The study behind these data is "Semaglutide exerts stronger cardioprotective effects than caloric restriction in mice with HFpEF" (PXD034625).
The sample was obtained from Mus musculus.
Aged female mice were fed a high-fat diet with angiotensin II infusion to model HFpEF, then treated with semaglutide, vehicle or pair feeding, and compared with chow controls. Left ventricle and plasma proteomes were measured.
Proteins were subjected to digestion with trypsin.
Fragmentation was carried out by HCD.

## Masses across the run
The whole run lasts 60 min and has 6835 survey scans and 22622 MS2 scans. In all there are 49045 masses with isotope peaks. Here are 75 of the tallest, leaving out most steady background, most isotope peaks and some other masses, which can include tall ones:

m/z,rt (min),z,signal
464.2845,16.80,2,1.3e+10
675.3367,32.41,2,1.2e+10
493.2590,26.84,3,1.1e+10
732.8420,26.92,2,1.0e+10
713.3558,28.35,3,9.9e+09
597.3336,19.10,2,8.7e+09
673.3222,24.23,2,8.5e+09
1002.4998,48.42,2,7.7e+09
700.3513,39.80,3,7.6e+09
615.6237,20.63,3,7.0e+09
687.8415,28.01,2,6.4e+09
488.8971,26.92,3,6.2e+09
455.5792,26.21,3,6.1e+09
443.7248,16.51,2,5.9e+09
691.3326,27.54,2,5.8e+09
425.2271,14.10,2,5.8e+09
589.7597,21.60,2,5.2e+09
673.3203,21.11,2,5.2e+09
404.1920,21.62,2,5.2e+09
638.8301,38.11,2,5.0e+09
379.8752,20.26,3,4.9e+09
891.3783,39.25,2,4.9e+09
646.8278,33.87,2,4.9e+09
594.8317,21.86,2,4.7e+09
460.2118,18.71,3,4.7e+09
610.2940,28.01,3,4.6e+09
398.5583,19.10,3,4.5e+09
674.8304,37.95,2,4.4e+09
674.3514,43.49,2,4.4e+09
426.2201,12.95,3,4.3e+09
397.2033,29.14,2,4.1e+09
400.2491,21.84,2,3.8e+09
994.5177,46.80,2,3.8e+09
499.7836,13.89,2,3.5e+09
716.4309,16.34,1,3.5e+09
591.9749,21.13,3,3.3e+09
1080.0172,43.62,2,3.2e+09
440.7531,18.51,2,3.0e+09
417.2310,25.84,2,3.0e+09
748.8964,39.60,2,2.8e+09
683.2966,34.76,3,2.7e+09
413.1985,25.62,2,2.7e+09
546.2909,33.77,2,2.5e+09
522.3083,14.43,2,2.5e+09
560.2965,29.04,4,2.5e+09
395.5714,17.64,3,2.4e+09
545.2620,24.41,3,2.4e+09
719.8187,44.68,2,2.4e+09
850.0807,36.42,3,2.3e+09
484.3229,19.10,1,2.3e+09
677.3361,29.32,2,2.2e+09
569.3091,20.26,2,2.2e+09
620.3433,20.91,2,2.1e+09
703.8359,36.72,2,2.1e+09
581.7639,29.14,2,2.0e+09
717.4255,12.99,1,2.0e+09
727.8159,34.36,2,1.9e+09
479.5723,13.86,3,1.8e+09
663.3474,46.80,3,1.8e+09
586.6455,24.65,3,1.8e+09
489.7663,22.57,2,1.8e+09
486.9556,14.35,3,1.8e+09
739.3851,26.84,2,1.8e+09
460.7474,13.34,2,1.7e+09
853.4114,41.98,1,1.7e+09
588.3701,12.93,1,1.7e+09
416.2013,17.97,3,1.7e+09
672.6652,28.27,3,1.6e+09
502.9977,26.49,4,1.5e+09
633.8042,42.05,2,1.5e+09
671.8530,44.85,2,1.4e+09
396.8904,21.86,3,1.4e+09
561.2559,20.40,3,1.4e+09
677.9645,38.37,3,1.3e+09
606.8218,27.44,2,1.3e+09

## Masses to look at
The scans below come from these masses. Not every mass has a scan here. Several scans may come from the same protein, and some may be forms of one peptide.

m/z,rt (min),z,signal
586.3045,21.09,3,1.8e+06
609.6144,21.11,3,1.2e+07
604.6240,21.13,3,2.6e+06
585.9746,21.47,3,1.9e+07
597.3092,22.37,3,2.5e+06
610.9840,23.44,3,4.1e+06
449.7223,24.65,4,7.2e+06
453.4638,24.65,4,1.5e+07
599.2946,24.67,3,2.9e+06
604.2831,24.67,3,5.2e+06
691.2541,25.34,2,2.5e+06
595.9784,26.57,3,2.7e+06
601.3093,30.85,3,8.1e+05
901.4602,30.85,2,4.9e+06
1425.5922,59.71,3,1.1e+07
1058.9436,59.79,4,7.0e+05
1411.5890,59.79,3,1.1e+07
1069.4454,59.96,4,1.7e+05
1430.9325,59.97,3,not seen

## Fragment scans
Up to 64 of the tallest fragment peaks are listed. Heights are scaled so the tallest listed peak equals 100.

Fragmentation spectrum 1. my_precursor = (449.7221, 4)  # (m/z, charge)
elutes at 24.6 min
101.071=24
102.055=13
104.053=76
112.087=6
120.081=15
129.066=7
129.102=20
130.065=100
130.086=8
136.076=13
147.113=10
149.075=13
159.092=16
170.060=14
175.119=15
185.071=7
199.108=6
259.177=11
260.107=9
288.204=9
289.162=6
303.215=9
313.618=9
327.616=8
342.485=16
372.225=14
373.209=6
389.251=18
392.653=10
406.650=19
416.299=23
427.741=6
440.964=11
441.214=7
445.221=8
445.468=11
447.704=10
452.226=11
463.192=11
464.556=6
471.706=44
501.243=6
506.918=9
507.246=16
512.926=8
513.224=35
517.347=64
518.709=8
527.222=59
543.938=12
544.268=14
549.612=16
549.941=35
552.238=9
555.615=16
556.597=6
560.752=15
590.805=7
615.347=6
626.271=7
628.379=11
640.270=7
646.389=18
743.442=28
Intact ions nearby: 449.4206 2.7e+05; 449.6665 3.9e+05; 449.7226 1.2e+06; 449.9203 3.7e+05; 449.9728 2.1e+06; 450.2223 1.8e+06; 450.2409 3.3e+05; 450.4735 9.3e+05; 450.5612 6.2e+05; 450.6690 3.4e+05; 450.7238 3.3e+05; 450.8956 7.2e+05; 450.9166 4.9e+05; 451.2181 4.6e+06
Likeliest peptide: MQQVEASLQPETLRK + a calcium ion in place of two protons (+37.947 Da) (site open)
Posterior probability: 90%
Protein: Serine (or cysteine) peptidase inhibitor, clade A, member 3K (Serpina3k, A0A0R4J0I1) (or a close relative)
What each peak is: {"104.053": "imm(M)", "517.347": "y4", "743.442": "y6", "101.071": "imm(Q)", "416.299": "y3", "129.102": "y1-H2O", "646.389": "y5", "555.615": "y14+++", "372.225": "y6++", "102.055": "imm(E)", "259.177": "y4++", "445.468": "precursor-NH3++++", "628.379": "y5-H2O", "147.113": "y1", "303.215": "y2", "260.107": "b2", "512.926": "y13+++", "130.086": "y1-NH3", "445.221": "precursor-H2O++++", "427.741": "y7-NH3++", "112.087": "imm(R-NH3)"}

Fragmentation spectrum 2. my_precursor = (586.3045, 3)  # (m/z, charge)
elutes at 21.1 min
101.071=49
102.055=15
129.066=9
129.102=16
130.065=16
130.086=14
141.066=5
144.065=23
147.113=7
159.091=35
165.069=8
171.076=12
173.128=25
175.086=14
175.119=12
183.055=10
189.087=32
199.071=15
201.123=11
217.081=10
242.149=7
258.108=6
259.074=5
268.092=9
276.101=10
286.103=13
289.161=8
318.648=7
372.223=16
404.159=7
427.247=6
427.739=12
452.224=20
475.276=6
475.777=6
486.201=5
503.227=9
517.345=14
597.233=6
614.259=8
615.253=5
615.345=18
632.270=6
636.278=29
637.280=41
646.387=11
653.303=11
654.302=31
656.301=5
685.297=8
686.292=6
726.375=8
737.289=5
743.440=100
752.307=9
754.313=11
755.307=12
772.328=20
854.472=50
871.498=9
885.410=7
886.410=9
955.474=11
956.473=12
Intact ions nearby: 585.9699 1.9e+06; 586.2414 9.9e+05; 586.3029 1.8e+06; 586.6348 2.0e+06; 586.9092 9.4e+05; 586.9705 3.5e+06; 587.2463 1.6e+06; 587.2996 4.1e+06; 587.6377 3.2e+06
Likeliest peptide: none found

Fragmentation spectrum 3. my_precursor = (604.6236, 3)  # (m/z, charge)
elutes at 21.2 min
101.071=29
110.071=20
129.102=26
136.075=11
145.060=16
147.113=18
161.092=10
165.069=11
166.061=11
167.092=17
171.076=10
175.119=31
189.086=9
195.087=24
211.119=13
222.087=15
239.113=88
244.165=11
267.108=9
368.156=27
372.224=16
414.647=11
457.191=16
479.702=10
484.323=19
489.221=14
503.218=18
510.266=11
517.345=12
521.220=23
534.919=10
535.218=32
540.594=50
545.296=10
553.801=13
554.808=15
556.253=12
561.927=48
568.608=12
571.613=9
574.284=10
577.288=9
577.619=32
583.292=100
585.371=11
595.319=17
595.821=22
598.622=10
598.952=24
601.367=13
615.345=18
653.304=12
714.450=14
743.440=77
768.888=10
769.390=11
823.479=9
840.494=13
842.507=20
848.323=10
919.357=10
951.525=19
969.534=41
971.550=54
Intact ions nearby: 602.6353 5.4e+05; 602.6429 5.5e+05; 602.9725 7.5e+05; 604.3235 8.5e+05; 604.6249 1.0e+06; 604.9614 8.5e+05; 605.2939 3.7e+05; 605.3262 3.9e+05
Likeliest peptide: M(+15.99)QQVEASLQPETLRK + a calcium ion in place of two protons (+37.947 Da) (site open)
Posterior probability: 30%
Also possible: something else (prob. 70%)
Protein: Serine (or cysteine) peptidase inhibitor, clade A, member 3K (Serpina3k, A0A0R4J0I1) (or a close relative), if the peptide is right
What each peak is: {"583.292": "precursor-CH4SO+++", "743.440": "y6", "101.071": "imm(Q)", "129.102": "y1-H2O", "598.952": "precursor-NH3+++", "147.113": "y1", "372.224": "y6++", "517.345": "y4", "769.390": "y13++ 13C", "768.888": "y13++", "598.622": "precursor-H2O+++"}

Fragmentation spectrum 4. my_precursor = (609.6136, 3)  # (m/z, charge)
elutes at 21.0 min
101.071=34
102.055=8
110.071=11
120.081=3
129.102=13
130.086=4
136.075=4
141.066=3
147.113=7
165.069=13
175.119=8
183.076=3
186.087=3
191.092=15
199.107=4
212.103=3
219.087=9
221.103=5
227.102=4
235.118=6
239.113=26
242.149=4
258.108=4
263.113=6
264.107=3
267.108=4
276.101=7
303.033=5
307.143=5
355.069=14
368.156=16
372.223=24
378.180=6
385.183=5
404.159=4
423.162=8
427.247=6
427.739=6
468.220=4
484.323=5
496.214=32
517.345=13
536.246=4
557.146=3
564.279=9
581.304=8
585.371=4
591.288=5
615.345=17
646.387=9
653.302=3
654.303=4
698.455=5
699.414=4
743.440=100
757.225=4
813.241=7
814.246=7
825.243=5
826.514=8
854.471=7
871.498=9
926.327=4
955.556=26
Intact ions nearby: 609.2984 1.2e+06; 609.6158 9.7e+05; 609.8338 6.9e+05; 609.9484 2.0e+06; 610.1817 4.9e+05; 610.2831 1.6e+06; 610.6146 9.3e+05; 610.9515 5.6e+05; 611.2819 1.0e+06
Compared with scan 1, this peptide measures about 30.96 Da heavier. The peaks in common include scan 1's y1, y4, y5, y6 and y6++.
Likeliest peptide: M(+15.99)QQVEASLQPETLRK, carrying an iron(III) ion in place of three protons (+52.911 Da) at an undetermined site
Posterior probability: 90%
Protein: Serine (or cysteine) peptidase inhibitor, clade A, member 3K (Serpina3k, A0A0R4J0I1) (or a close relative)
What each peak is: {"743.440": "y6", "101.071": "imm(Q)", "372.223": "y6++", "129.102": "y1-H2O", "517.345": "y4", "871.498": "y7", "646.387": "y5", "102.055": "imm(E)", "854.471": "y7-NH3", "147.113": "y1", "276.101": "b2", "427.247": "y7-H2O++", "427.739": "y7-NH3++", "825.243": "b7-H2O", "130.086": "y1-NH3", "404.159": "b3", "212.103": "b2-CH4SO"}

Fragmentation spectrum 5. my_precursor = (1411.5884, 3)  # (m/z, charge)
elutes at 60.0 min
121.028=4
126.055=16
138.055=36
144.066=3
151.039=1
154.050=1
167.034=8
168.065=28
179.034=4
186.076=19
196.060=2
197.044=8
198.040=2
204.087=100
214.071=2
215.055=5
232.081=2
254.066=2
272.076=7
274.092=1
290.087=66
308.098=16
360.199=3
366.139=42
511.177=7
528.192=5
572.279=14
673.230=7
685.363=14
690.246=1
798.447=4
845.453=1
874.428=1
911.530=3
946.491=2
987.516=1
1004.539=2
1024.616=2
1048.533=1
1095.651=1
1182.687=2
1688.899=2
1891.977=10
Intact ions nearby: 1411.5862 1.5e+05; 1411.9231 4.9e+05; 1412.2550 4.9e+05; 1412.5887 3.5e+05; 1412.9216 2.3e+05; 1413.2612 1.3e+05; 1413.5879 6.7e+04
Likeliest peptide: YTGN(+2543.85)ASALLILPDQGR
Posterior probability: 90%
Protein: Serine (or cysteine) peptidase inhibitor, clade A, member 3K (Serpina3k, A0A0R4J0I1)
What each peak is: {"204.087": "oxonium HexNAc", "290.087": "oxonium NeuGc-H2O", "366.139": "oxonium HexHexNAc", "138.055": "oxonium HexNAc fragment", "168.065": "oxonium HexNAc-2H2O", "186.076": "oxonium HexNAc-H2O", "308.098": "oxonium NeuGc", "685.363": "y6", "572.279": "y5", "1891.977": "Y1", "528.192": "oxonium Hex2HexNAc", "798.447": "y7", "360.199": "y3", "144.066": "oxonium HexNAc fragment", "911.530": "y8", "946.491": "Y1++", "1004.539": "b10", "1024.616": "y9", "1688.899": "Y0", "1182.687": "y11", "987.516": "b10-NH3", "1095.651": "y10", "874.428": "b9-NH3"}

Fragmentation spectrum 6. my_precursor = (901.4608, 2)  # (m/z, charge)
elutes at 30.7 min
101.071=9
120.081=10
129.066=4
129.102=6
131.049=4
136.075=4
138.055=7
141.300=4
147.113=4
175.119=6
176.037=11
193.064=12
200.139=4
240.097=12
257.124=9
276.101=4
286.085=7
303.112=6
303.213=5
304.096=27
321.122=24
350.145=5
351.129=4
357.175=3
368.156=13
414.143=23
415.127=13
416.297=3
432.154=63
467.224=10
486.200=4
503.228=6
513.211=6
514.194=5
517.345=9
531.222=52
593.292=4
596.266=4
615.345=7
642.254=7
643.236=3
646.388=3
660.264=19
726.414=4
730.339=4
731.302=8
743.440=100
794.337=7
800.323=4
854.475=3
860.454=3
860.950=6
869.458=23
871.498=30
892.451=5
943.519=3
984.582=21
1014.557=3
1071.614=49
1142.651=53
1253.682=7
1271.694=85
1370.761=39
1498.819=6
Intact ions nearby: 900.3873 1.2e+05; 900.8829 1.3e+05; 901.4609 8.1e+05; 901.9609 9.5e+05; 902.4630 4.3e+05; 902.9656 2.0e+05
Compared with scan 4, this peptide measures about 24.91 Da lighter. Recurring here: that scan's y1, y4, y5, y6 and y7.
Likeliest peptide: (+27.99)-M(+15.99)QQVEASLQPETLRK
Posterior probability: 85%
Also possible: something else (prob. 15%)
Protein: Serine (or cysteine) peptidase inhibitor, clade A, member 3K (Serpina3k, A0A0R4J0I1) (or a close relative)
What each peak is: {"743.440": "y6", "1271.694": "y11", "432.154": "b3", "1142.651": "y10", "531.222": "b4", "1071.614": "y9", "1370.761": "y12", "871.498": "y7", "304.096": "b2", "414.143": "b3-H2O", "869.458": "precursor-CH4SO++", "984.582": "y8", "660.264": "b5", "368.156": "b3-CH4SO", "415.127": "b3-NH3", "240.097": "b2-CH4SO", "176.037": "b1", "467.224": "b4-CH4SO", "517.345": "y4", "101.071": "imm(Q)", "257.124": "internal QQ", "731.302": "b6", "1253.682": "y11-H2O", "286.085": "b2-H2O", "642.254": "b5-H2O", "129.102": "y1-H2O", "1498.819": "y13", "503.228": "a4", "513.211": "b4-H2O", "303.213": "y2", "514.194": "b4-NH3", "892.451": "precursor-H2O++", "276.101": "a2", "726.414": "y6-NH3", "596.266": "b5-CH4SO", "147.113": "y1", "800.323": "b7-H2O", "643.236": "b5-NH3", "357.175": "internal QVE", "416.297": "y3", "646.388": "y5", "854.475": "y7-NH3"}

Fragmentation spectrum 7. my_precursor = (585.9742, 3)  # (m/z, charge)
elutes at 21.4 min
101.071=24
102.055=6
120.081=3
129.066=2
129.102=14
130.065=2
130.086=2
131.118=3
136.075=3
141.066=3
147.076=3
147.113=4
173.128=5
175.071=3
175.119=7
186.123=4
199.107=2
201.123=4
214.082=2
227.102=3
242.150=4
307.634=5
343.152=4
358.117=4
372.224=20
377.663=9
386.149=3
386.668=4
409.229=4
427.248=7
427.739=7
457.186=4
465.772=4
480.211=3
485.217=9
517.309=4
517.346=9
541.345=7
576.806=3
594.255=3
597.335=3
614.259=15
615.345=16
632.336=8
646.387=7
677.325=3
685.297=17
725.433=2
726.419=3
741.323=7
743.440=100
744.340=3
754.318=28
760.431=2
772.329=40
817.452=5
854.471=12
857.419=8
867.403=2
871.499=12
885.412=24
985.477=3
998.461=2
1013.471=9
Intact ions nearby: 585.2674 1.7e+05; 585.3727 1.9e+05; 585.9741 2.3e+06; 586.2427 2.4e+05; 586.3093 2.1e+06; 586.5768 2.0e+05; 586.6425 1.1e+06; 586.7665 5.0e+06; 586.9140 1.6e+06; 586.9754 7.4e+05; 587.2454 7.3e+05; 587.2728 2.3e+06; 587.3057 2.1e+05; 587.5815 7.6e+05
Against scan 6, the neutral mass is about 46.01 Da lighter. Recurring here: scan 6's y1, y4, y5, y6 and y7. Shifted by that mass: scan 6's b5 to 614.259, b6 to 685.297.
Likeliest peptide: M(+15.99)QQVE(-18.01)ASLQPETLRK
Posterior probability: 50%
Also possible: something else (prob. 50%)
Protein: Serine (or cysteine) peptidase inhibitor, clade A, member 3K (Serpina3k, A0A0R4J0I1) (or a close relative), if the peptide is right
What each peak is: {"743.440": "y6", "772.329": "b7", "754.318": "b7-H2O", "885.412": "b8", "101.071": "imm(Q)", "372.224": "y6++", "685.297": "b6", "614.259": "b5", "129.102": "y1-H2O", "854.471": "y7-NH3", "871.499": "y7", "1013.471": "b9", "485.217": "b4-H2O", "517.346": "y4", "857.419": "a8", "427.739": "y7-NH3++", "646.387": "y5", "427.248": "y7-H2O++", "102.055": "imm(E)", "173.128": "internal SL-CO", "242.150": "internal LQ", "201.123": "internal SL", "147.113": "y1", "726.419": "y6-NH3", "386.149": "b3-H2O", "985.477": "a9", "597.335": "internal PETLR", "227.102": "internal PE", "199.107": "internal PE-CO", "130.086": "y1-NH3", "867.403": "b8-H2O", "725.433": "y6-H2O"}

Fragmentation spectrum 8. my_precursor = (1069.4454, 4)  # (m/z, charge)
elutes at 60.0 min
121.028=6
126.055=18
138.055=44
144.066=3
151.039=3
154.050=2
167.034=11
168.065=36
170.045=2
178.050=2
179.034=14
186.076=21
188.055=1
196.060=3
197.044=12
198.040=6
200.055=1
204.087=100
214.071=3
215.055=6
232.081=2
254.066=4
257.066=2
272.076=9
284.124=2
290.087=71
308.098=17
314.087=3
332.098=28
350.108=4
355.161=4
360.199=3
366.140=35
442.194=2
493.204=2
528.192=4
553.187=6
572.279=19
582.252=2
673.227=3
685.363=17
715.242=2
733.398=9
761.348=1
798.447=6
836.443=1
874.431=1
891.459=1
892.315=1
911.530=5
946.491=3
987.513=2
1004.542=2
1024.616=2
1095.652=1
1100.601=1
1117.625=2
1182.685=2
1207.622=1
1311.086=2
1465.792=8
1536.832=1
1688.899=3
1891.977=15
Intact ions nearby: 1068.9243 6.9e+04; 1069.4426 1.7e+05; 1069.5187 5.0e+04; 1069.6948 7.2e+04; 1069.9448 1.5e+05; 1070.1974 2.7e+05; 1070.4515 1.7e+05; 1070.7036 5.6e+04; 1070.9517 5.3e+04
Likeliest peptide: YTGNASALLILPDQGR carrying about 2586 Da of N-glycan of unsettled composition
Posterior probability: 90%
Protein: Serine (or cysteine) peptidase inhibitor, clade A, member 3K (Serpina3k, A0A0R4J0I1)
What each peak is: {"204.087": "oxonium HexNAc", "290.087": "oxonium NeuGc-H2O", "138.055": "oxonium HexNAc fragment", "168.065": "oxonium HexNAc-2H2O", "366.140": "oxonium HexHexNAc", "186.076": "oxonium HexNAc-H2O", "572.279": "y5", "308.098": "oxonium NeuGc", "685.363": "y6", "1891.977": "Y1", "798.447": "y7", "911.530": "y8", "528.192": "oxonium Hex2HexNAc", "360.199": "y3", "1688.899": "Y0", "144.066": "oxonium HexNAc fragment", "946.491": "Y1++", "987.513": "b10-NH3", "1004.542": "b10", "1182.685": "y11", "1117.625": "b11", "1024.616": "y9", "761.348": "b8-NH3", "874.431": "b9-NH3", "1095.652": "y10", "891.459": "b9", "1100.601": "b11-NH3"}

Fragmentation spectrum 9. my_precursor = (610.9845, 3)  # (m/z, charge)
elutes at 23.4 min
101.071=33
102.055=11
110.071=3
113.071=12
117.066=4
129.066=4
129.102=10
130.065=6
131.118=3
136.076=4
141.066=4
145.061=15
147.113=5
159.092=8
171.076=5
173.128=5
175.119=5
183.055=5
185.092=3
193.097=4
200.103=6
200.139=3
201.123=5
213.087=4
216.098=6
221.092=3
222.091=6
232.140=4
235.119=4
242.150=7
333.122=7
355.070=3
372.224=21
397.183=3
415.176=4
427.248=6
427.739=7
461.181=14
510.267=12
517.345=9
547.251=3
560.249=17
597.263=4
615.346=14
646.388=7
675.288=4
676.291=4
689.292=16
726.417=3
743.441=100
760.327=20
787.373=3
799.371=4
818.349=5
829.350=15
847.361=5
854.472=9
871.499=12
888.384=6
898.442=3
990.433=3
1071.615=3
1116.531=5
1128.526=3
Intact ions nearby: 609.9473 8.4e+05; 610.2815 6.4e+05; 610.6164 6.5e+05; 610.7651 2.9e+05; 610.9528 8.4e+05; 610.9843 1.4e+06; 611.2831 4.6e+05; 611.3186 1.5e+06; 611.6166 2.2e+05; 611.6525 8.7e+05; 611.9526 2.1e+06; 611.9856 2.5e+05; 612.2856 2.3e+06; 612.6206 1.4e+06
Compared with scan 4, this peptide measures about 4.11 Da heavier. The peaks in common include that scan's y1, y4, y5, y6, y6++ and y7.
Likeliest peptide: (+57.02)-M(+15.99)QQVEASLQPETLRK
Posterior probability: 75%
Also possible: something else (prob. 25%)
Protein: Serine (or cysteine) peptidase inhibitor, clade A, member 3K (Serpina3k, A0A0R4J0I1) (or a close relative), if the peptide is right
What each peak is: {"743.441": "y6", "101.071": "imm(Q)", "372.224": "y6++", "760.327": "b6", "560.249": "b4", "689.292": "b5", "829.350": "b7-H2O", "461.181": "b3", "871.499": "y7", "102.055": "imm(E)", "129.102": "y1-H2O", "854.472": "y7-NH3", "517.345": "y4", "333.122": "b2", "427.739": "y7-NH3++", "242.150": "internal LQ", "646.388": "y5", "427.248": "y7-H2O++", "847.361": "b7", "173.128": "internal SL-CO", "201.123": "internal SL", "147.113": "y1", "726.417": "y6-NH3", "397.183": "b3-CH4SO", "200.139": "y3-NH3++", "1071.615": "y9"}

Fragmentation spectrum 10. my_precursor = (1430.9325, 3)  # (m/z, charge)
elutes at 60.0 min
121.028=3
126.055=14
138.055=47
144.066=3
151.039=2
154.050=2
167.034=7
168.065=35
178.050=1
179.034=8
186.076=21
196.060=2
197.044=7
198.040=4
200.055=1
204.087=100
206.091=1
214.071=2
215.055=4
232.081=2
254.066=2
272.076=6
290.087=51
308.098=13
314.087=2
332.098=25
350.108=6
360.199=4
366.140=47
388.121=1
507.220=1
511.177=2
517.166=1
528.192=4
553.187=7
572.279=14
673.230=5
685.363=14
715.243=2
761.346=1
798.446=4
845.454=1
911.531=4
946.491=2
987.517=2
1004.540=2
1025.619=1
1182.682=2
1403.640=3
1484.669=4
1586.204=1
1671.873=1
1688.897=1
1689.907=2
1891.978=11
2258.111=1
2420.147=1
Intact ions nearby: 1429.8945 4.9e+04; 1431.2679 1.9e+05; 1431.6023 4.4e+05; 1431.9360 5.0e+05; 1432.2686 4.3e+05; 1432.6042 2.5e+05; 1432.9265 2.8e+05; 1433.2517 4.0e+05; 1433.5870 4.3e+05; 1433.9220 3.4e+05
Likeliest peptide: YTGN(+2601.89)ASALLILPDQGR
Posterior probability: 90%
Protein: Serine (or cysteine) peptidase inhibitor, clade A, member 3K (Serpina3k, A0A0R4J0I1)
What each peak is: {"204.087": "oxonium HexNAc", "290.087": "oxonium NeuGc-H2O", "366.140": "oxonium HexHexNAc", "138.055": "oxonium HexNAc fragment", "168.065": "oxonium HexNAc-2H2O", "186.076": "oxonium HexNAc-H2O", "685.363": "y6", "572.279": "y5", "308.098": "oxonium NeuGc", "1891.978": "Y1", "360.199": "y3", "911.531": "y8", "528.192": "oxonium Hex2HexNAc", "798.446": "y7", "144.066": "oxonium HexNAc fragment", "987.517": "b10-NH3", "1689.907": "Y0 13C", "1182.682": "y11", "946.491": "Y1++", "1004.540": "b10", "761.346": "b8-NH3", "1688.897": "Y0", "507.220": "b5"}

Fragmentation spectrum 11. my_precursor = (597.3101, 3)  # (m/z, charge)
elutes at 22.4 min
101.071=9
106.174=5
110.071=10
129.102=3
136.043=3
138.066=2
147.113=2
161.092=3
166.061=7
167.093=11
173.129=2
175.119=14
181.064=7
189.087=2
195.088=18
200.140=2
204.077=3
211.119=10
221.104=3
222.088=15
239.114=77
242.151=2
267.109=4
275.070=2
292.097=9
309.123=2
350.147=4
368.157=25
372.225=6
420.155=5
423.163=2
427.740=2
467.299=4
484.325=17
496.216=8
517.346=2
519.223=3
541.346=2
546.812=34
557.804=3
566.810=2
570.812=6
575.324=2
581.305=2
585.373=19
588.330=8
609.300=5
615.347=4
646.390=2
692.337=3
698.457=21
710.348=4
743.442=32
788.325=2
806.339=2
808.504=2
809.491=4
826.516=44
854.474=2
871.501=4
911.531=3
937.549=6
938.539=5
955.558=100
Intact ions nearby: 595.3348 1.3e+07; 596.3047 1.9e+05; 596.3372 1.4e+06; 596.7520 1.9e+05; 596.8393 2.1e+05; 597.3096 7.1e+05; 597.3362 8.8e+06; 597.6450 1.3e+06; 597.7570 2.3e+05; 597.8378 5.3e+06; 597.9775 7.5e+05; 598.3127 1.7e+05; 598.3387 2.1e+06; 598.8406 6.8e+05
Likeliest peptide: M(+31.99)QQVEASLQPETLRK
Posterior probability: 40%
Also possible: something else (prob. 60%)
Protein: Serine (or cysteine) peptidase inhibitor, clade A, member 3K (Serpina3k, A0A0R4J0I1) (or a close relative), if the peptide is right
What each peak is: {"743.442": "y6", "292.097": "b2", "101.071": "imm(Q)", "372.225": "y6++", "420.155": "b3", "871.501": "y7", "129.102": "y1-H2O", "136.043": "a1", "519.223": "b4", "788.325": "b7-H2O", "517.346": "y4", "854.474": "y7-NH3", "427.740": "y7-NH3++", "646.390": "y5", "275.070": "b2-NH3", "200.140": "y3-NH3++", "147.113": "y1", "806.339": "b7"}

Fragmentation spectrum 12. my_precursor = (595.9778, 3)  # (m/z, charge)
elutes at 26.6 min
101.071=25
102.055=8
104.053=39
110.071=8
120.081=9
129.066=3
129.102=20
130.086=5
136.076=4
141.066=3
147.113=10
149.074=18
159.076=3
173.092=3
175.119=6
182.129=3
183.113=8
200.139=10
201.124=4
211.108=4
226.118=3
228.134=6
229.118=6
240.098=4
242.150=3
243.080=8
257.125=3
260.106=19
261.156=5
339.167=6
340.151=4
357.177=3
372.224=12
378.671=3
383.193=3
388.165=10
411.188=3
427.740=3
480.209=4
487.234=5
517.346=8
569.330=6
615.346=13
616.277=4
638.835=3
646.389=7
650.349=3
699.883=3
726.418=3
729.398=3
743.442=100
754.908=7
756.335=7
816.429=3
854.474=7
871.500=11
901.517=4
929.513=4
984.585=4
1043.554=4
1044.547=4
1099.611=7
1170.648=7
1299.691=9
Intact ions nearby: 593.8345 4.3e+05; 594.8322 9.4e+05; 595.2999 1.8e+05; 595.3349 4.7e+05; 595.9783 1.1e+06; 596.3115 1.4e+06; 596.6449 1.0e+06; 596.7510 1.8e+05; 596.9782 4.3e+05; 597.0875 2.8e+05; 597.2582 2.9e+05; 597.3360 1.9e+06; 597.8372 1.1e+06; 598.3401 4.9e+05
Relative to scan 6, the neutral mass is about 16.00 Da lighter. The peaks in common include that scan's y1, y4, y5, y6, y7 and y8.
Likeliest peptide: MQQVEAS(+27.99)LQPETLRK
Posterior probability: 90%
Protein: Serine (or cysteine) peptidase inhibitor, clade A, member 3K (Serpina3k, A0A0R4J0I1) (or a close relative)
What each peak is: {"743.442": "y6", "104.053": "imm(M)", "101.071": "imm(Q)", "129.102": "y1-H2O", "260.106": "b2", "372.224": "y6++", "871.500": "y7", "388.165": "b3", "200.139": "y3-NH3++", "147.113": "y1", "1299.691": "y11", "517.346": "y4", "102.055": "imm(E)", "243.080": "b2-NH3", "1170.648": "y10", "1099.611": "y9", "854.474": "y7-NH3", "646.389": "y5", "754.908": "y13-H2O++", "228.134": "internal QV", "339.167": "internal QVE-H2O", "229.118": "internal VE", "487.234": "b4", "130.086": "y1-NH3", "201.124": "internal VE-CO", "211.108": "internal VE-H2O", "616.277": "b5", "984.585": "y8", "427.740": "y7-NH3++", "699.883": "y12++", "257.125": "internal QQ", "726.418": "y6-NH3", "242.150": "internal LQ", "357.177": "internal QVE", "650.349": "y11++", "226.118": "internal QP"}

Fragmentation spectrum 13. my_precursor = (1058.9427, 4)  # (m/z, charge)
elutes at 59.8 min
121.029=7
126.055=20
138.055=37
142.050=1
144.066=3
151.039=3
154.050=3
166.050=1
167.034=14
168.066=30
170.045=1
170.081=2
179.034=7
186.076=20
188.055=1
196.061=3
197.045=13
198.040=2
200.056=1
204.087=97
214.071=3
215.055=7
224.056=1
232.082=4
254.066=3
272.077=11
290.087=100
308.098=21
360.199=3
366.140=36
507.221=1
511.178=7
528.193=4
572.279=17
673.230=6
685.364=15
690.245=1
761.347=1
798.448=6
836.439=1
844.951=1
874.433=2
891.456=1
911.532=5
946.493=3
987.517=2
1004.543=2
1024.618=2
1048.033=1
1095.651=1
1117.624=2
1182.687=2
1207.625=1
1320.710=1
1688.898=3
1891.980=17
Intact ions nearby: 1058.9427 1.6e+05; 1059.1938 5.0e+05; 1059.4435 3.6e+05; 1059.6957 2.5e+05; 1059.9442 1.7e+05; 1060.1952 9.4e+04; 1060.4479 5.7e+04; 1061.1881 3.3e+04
Likeliest peptide: YTGN(+2543.85)ASALLILPDQGR
Posterior probability: 90%
Protein: Serine (or cysteine) peptidase inhibitor, clade A, member 3K (Serpina3k, A0A0R4J0I1)
What each peak is: {"290.087": "oxonium NeuGc-H2O", "204.087": "oxonium HexNAc", "138.055": "oxonium HexNAc fragment", "366.140": "oxonium HexHexNAc", "168.066": "oxonium HexNAc-2H2O", "308.098": "oxonium NeuGc", "186.076": "oxonium HexNAc-H2O", "1891.980": "Y1", "572.279": "y5", "685.364": "y6", "798.448": "y7", "911.532": "y8", "528.193": "oxonium Hex2HexNAc", "946.493": "Y1++", "1688.898": "Y0", "360.199": "y3", "144.066": "oxonium HexNAc fragment", "1024.618": "y9", "1004.543": "b10", "987.517": "b10-NH3", "1117.624": "b11", "874.433": "b9-NH3", "1182.687": "y11", "1048.033": "Y2++", "507.221": "b5", "1095.651": "y10", "844.951": "Y0++", "761.347": "b8-NH3", "891.456": "b9"}

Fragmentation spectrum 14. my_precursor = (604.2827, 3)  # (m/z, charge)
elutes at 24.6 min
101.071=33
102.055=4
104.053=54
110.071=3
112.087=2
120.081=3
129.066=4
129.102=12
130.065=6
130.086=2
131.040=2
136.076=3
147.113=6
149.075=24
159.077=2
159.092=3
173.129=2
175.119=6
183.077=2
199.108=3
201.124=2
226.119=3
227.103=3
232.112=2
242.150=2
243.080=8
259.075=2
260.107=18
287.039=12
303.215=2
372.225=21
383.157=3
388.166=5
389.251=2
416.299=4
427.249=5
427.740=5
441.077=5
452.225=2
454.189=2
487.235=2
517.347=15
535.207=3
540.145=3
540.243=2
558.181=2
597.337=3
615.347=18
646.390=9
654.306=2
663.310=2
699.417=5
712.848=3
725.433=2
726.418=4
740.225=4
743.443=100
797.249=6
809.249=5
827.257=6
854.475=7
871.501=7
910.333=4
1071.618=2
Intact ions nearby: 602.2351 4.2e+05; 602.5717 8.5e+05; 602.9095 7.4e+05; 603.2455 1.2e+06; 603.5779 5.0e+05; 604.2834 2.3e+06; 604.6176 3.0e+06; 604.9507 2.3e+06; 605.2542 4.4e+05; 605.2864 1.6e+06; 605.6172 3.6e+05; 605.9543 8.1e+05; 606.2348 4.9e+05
Compared with scan 4, this peptide measures about 15.99 Da lighter. Shared peaks include that scan's y1, y4, y5, y6, y6++ and y7. Moved by the same mass: scan 4's b2 to 260.107, b3 to 388.166.
Likeliest peptide: MQQVEASLQPETLRK with an iron(III) ion in place of three protons (+52.911 Da) (unlocalised)
Posterior probability: 90%
Protein: Serine (or cysteine) peptidase inhibitor, clade A, member 3K (Serpina3k, A0A0R4J0I1) (or a close relative)
What each peak is: {"743.443": "y6", "104.053": "imm(M)", "101.071": "imm(Q)", "372.225": "y6++", "260.107": "b2", "517.347": "y4", "129.102": "y1-H2O", "646.390": "y5", "243.080": "b2-NH3", "854.475": "y7-NH3", "871.501": "y7", "827.257": "b7", "147.113": "y1", "809.249": "b7-H2O", "427.249": "y7-H2O++", "427.740": "y7-NH3++", "388.166": "b3", "102.055": "imm(E)", "416.299": "y3", "740.225": "b6", "726.418": "y6-NH3", "227.103": "internal PE", "199.108": "internal PE-CO", "597.337": "internal PETLR", "226.119": "internal QP", "725.433": "y6-H2O", "130.086": "y1-NH3", "159.077": "internal AS", "201.124": "internal SL", "487.235": "b4", "242.150": "internal LQ", "112.087": "imm(R-NH3)", "173.129": "internal SL-CO", "1071.618": "y9", "232.112": "a2", "303.215": "y2"}

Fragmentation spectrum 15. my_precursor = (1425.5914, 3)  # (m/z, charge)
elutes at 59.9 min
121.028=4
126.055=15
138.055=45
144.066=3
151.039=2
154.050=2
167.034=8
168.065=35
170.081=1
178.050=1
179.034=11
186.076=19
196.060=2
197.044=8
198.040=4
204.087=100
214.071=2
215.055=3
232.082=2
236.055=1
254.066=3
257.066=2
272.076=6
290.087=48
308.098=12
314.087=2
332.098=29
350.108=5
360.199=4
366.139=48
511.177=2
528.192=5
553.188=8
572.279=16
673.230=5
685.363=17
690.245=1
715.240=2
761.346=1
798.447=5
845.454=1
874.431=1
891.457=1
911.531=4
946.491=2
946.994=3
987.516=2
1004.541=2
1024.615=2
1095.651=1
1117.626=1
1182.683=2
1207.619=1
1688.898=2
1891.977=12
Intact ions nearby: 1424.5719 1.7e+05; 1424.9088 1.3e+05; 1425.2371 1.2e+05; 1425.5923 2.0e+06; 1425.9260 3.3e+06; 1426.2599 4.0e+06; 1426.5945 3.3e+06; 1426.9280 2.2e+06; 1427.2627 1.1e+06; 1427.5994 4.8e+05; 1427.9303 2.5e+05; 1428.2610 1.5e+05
Likeliest peptide: YTGNASALLILPDQGR, glycosylated (about 2586 Da of glycan, composition uncertain)
Posterior probability: 90%
Protein: Serine (or cysteine) peptidase inhibitor, clade A, member 3K (Serpina3k, A0A0R4J0I1)
What each peak is: {"204.087": "oxonium HexNAc", "366.139": "oxonium HexHexNAc", "290.087": "oxonium NeuGc-H2O", "138.055": "oxonium HexNAc fragment", "168.065": "oxonium HexNAc-2H2O", "186.076": "oxonium HexNAc-H2O", "685.363": "y6", "572.279": "y5", "1891.977": "Y1", "308.098": "oxonium NeuGc", "528.192": "oxonium Hex2HexNAc", "798.447": "y7", "911.531": "y8", "360.199": "y3", "144.066": "oxonium HexNAc fragment", "946.994": "Y1++ 13C", "1688.898": "Y0", "1182.683": "y11", "1024.615": "y9", "946.491": "Y1++", "987.516": "b10-NH3", "1004.541": "b10", "874.431": "b9-NH3", "1095.651": "y10", "761.346": "b8-NH3", "891.457": "b9", "1117.626": "b11"}

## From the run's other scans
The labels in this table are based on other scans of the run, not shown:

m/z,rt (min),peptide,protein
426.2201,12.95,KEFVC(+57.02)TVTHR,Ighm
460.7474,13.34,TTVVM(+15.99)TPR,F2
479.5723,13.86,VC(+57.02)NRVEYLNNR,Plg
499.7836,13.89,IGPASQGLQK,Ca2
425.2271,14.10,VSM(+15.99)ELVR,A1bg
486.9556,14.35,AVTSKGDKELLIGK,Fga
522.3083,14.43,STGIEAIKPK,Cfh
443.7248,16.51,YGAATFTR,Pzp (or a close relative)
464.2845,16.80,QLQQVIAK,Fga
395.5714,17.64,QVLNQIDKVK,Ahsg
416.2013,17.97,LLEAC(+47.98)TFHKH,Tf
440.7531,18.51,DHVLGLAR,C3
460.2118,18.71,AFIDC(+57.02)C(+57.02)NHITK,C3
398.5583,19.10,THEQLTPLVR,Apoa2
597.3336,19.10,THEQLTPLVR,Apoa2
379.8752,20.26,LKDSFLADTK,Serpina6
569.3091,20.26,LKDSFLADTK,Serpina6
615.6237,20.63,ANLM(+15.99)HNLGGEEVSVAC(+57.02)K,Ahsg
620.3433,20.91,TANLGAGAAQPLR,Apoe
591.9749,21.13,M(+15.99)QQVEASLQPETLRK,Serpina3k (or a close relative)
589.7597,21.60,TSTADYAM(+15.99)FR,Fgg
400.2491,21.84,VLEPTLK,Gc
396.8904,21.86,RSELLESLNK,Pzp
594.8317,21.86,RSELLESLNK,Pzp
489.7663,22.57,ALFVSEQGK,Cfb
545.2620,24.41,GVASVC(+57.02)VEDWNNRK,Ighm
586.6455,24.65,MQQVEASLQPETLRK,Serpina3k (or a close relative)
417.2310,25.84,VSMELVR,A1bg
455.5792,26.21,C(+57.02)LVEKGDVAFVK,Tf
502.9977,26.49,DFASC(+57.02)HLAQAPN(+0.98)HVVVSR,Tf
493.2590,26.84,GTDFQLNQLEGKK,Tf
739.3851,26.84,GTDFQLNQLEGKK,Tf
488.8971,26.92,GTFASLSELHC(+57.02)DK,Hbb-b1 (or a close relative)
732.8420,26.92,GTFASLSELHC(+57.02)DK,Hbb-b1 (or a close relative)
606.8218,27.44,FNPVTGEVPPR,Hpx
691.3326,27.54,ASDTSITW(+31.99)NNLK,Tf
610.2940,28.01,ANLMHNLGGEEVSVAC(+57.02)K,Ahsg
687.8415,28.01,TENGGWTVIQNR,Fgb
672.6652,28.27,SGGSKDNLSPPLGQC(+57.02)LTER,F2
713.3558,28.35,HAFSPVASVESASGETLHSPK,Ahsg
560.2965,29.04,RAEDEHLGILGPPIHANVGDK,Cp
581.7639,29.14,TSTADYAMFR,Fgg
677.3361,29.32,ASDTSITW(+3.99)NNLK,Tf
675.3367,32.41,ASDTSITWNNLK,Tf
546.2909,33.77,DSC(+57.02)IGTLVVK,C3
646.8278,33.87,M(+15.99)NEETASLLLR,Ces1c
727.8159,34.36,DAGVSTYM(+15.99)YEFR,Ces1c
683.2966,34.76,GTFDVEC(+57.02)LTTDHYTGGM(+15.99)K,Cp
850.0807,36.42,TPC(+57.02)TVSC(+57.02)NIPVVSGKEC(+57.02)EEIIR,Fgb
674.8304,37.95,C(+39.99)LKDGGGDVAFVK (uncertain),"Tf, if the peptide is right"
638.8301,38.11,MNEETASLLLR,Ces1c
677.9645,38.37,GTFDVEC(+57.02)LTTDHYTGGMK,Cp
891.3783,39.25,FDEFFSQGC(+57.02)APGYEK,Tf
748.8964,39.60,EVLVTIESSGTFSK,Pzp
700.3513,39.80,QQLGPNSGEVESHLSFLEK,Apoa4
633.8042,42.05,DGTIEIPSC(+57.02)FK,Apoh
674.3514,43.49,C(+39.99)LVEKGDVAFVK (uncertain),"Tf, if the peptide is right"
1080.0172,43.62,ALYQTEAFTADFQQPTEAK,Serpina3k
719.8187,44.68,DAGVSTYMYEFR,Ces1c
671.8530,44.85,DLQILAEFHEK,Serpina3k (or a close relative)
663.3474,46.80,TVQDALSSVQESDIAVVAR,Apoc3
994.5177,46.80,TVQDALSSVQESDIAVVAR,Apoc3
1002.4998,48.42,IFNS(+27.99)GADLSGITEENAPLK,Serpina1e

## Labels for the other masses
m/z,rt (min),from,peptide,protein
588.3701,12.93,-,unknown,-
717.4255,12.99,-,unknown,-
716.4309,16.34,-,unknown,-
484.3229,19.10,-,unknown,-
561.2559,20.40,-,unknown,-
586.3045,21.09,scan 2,unknown,-
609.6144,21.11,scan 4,"M(+15.99)QQVEASLQPETLRK, carrying an iron(III) ion in place of three protons (+52.911 Da) at an undetermined site",Serpina3k (or a close relative)
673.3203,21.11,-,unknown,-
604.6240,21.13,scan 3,"M(+15.99)QQVEASLQPETLRK and a calcium ion in place of two protons (+37.947 Da), position not fixed by the fragments (only a guess)","Serpina3k (or a close relative), if the peptide is right"
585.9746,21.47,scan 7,M(+15.99)QQVE(-18.01)ASLQPETLRK (uncertain),"Serpina3k (or a close relative), if the peptide is right"
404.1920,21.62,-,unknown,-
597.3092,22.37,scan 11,M(+31.99)QQVEASLQPETLRK (only a guess),"Serpina3k (or a close relative), if the peptide is right"
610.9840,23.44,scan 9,(+57.02)-M(+15.99)QQVEASLQPETLRK (uncertain),"Serpina3k (or a close relative), if the peptide is right"
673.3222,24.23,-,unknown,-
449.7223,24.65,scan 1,"MQQVEASLQPETLRK plus a calcium ion in place of two protons (+37.947 Da), site not determined",Serpina3k (or a close relative)
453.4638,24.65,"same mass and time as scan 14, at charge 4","MQQVEASLQPETLRK, carrying an iron(III) ion in place of three protons (+52.911 Da) at an undetermined site",Serpina3k (or a close relative)
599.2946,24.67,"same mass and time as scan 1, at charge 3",MQQVEASLQPETLRK with a calcium ion in place of two protons (+37.947 Da) (unlocalised),Serpina3k (or a close relative)
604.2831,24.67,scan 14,"MQQVEASLQPETLRK and an iron(III) ion in place of three protons (+52.911 Da), position not fixed by the fragments",Serpina3k (or a close relative)
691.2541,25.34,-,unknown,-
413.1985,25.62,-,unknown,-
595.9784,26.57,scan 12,MQQVEAS(+27.99)LQPETLRK,Serpina3k (or a close relative)
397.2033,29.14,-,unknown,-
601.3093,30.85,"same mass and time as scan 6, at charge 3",(+27.99)-M(+15.99)QQVEASLQPETLRK,Serpina3k (or a close relative)
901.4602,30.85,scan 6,(+27.99)-M(+15.99)QQVEASLQPETLRK,Serpina3k (or a close relative)
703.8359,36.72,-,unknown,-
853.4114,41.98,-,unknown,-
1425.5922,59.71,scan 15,YTGNASALLILPDQGR plus an N-glycan near 2586 Da; its composition is open,Serpina3k
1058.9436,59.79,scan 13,YTGN(+2543.85)ASALLILPDQGR,Serpina3k
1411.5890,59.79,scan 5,YTGN(+2543.85)ASALLILPDQGR,Serpina3k
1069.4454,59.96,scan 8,YTGNASALLILPDQGR carrying about 2586 Da of N-glycan of unsettled composition,Serpina3k
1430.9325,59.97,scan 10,YTGN(+2601.89)ASALLILPDQGR,Serpina3k

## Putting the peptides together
- Scans 1, 4, 5, 6, 8, 10, 12, 13, 14 and 15: 2 peptides of Serine (or cysteine) peptidase inhibitor, clade A, member 3K (Serpina3k, A0A0R4J0I1). These scans cover residues 267-297 of its 418 residues. 1 of the peptides could also come from a close relative. Scans 3, 7, 9 and 11 may belong here too.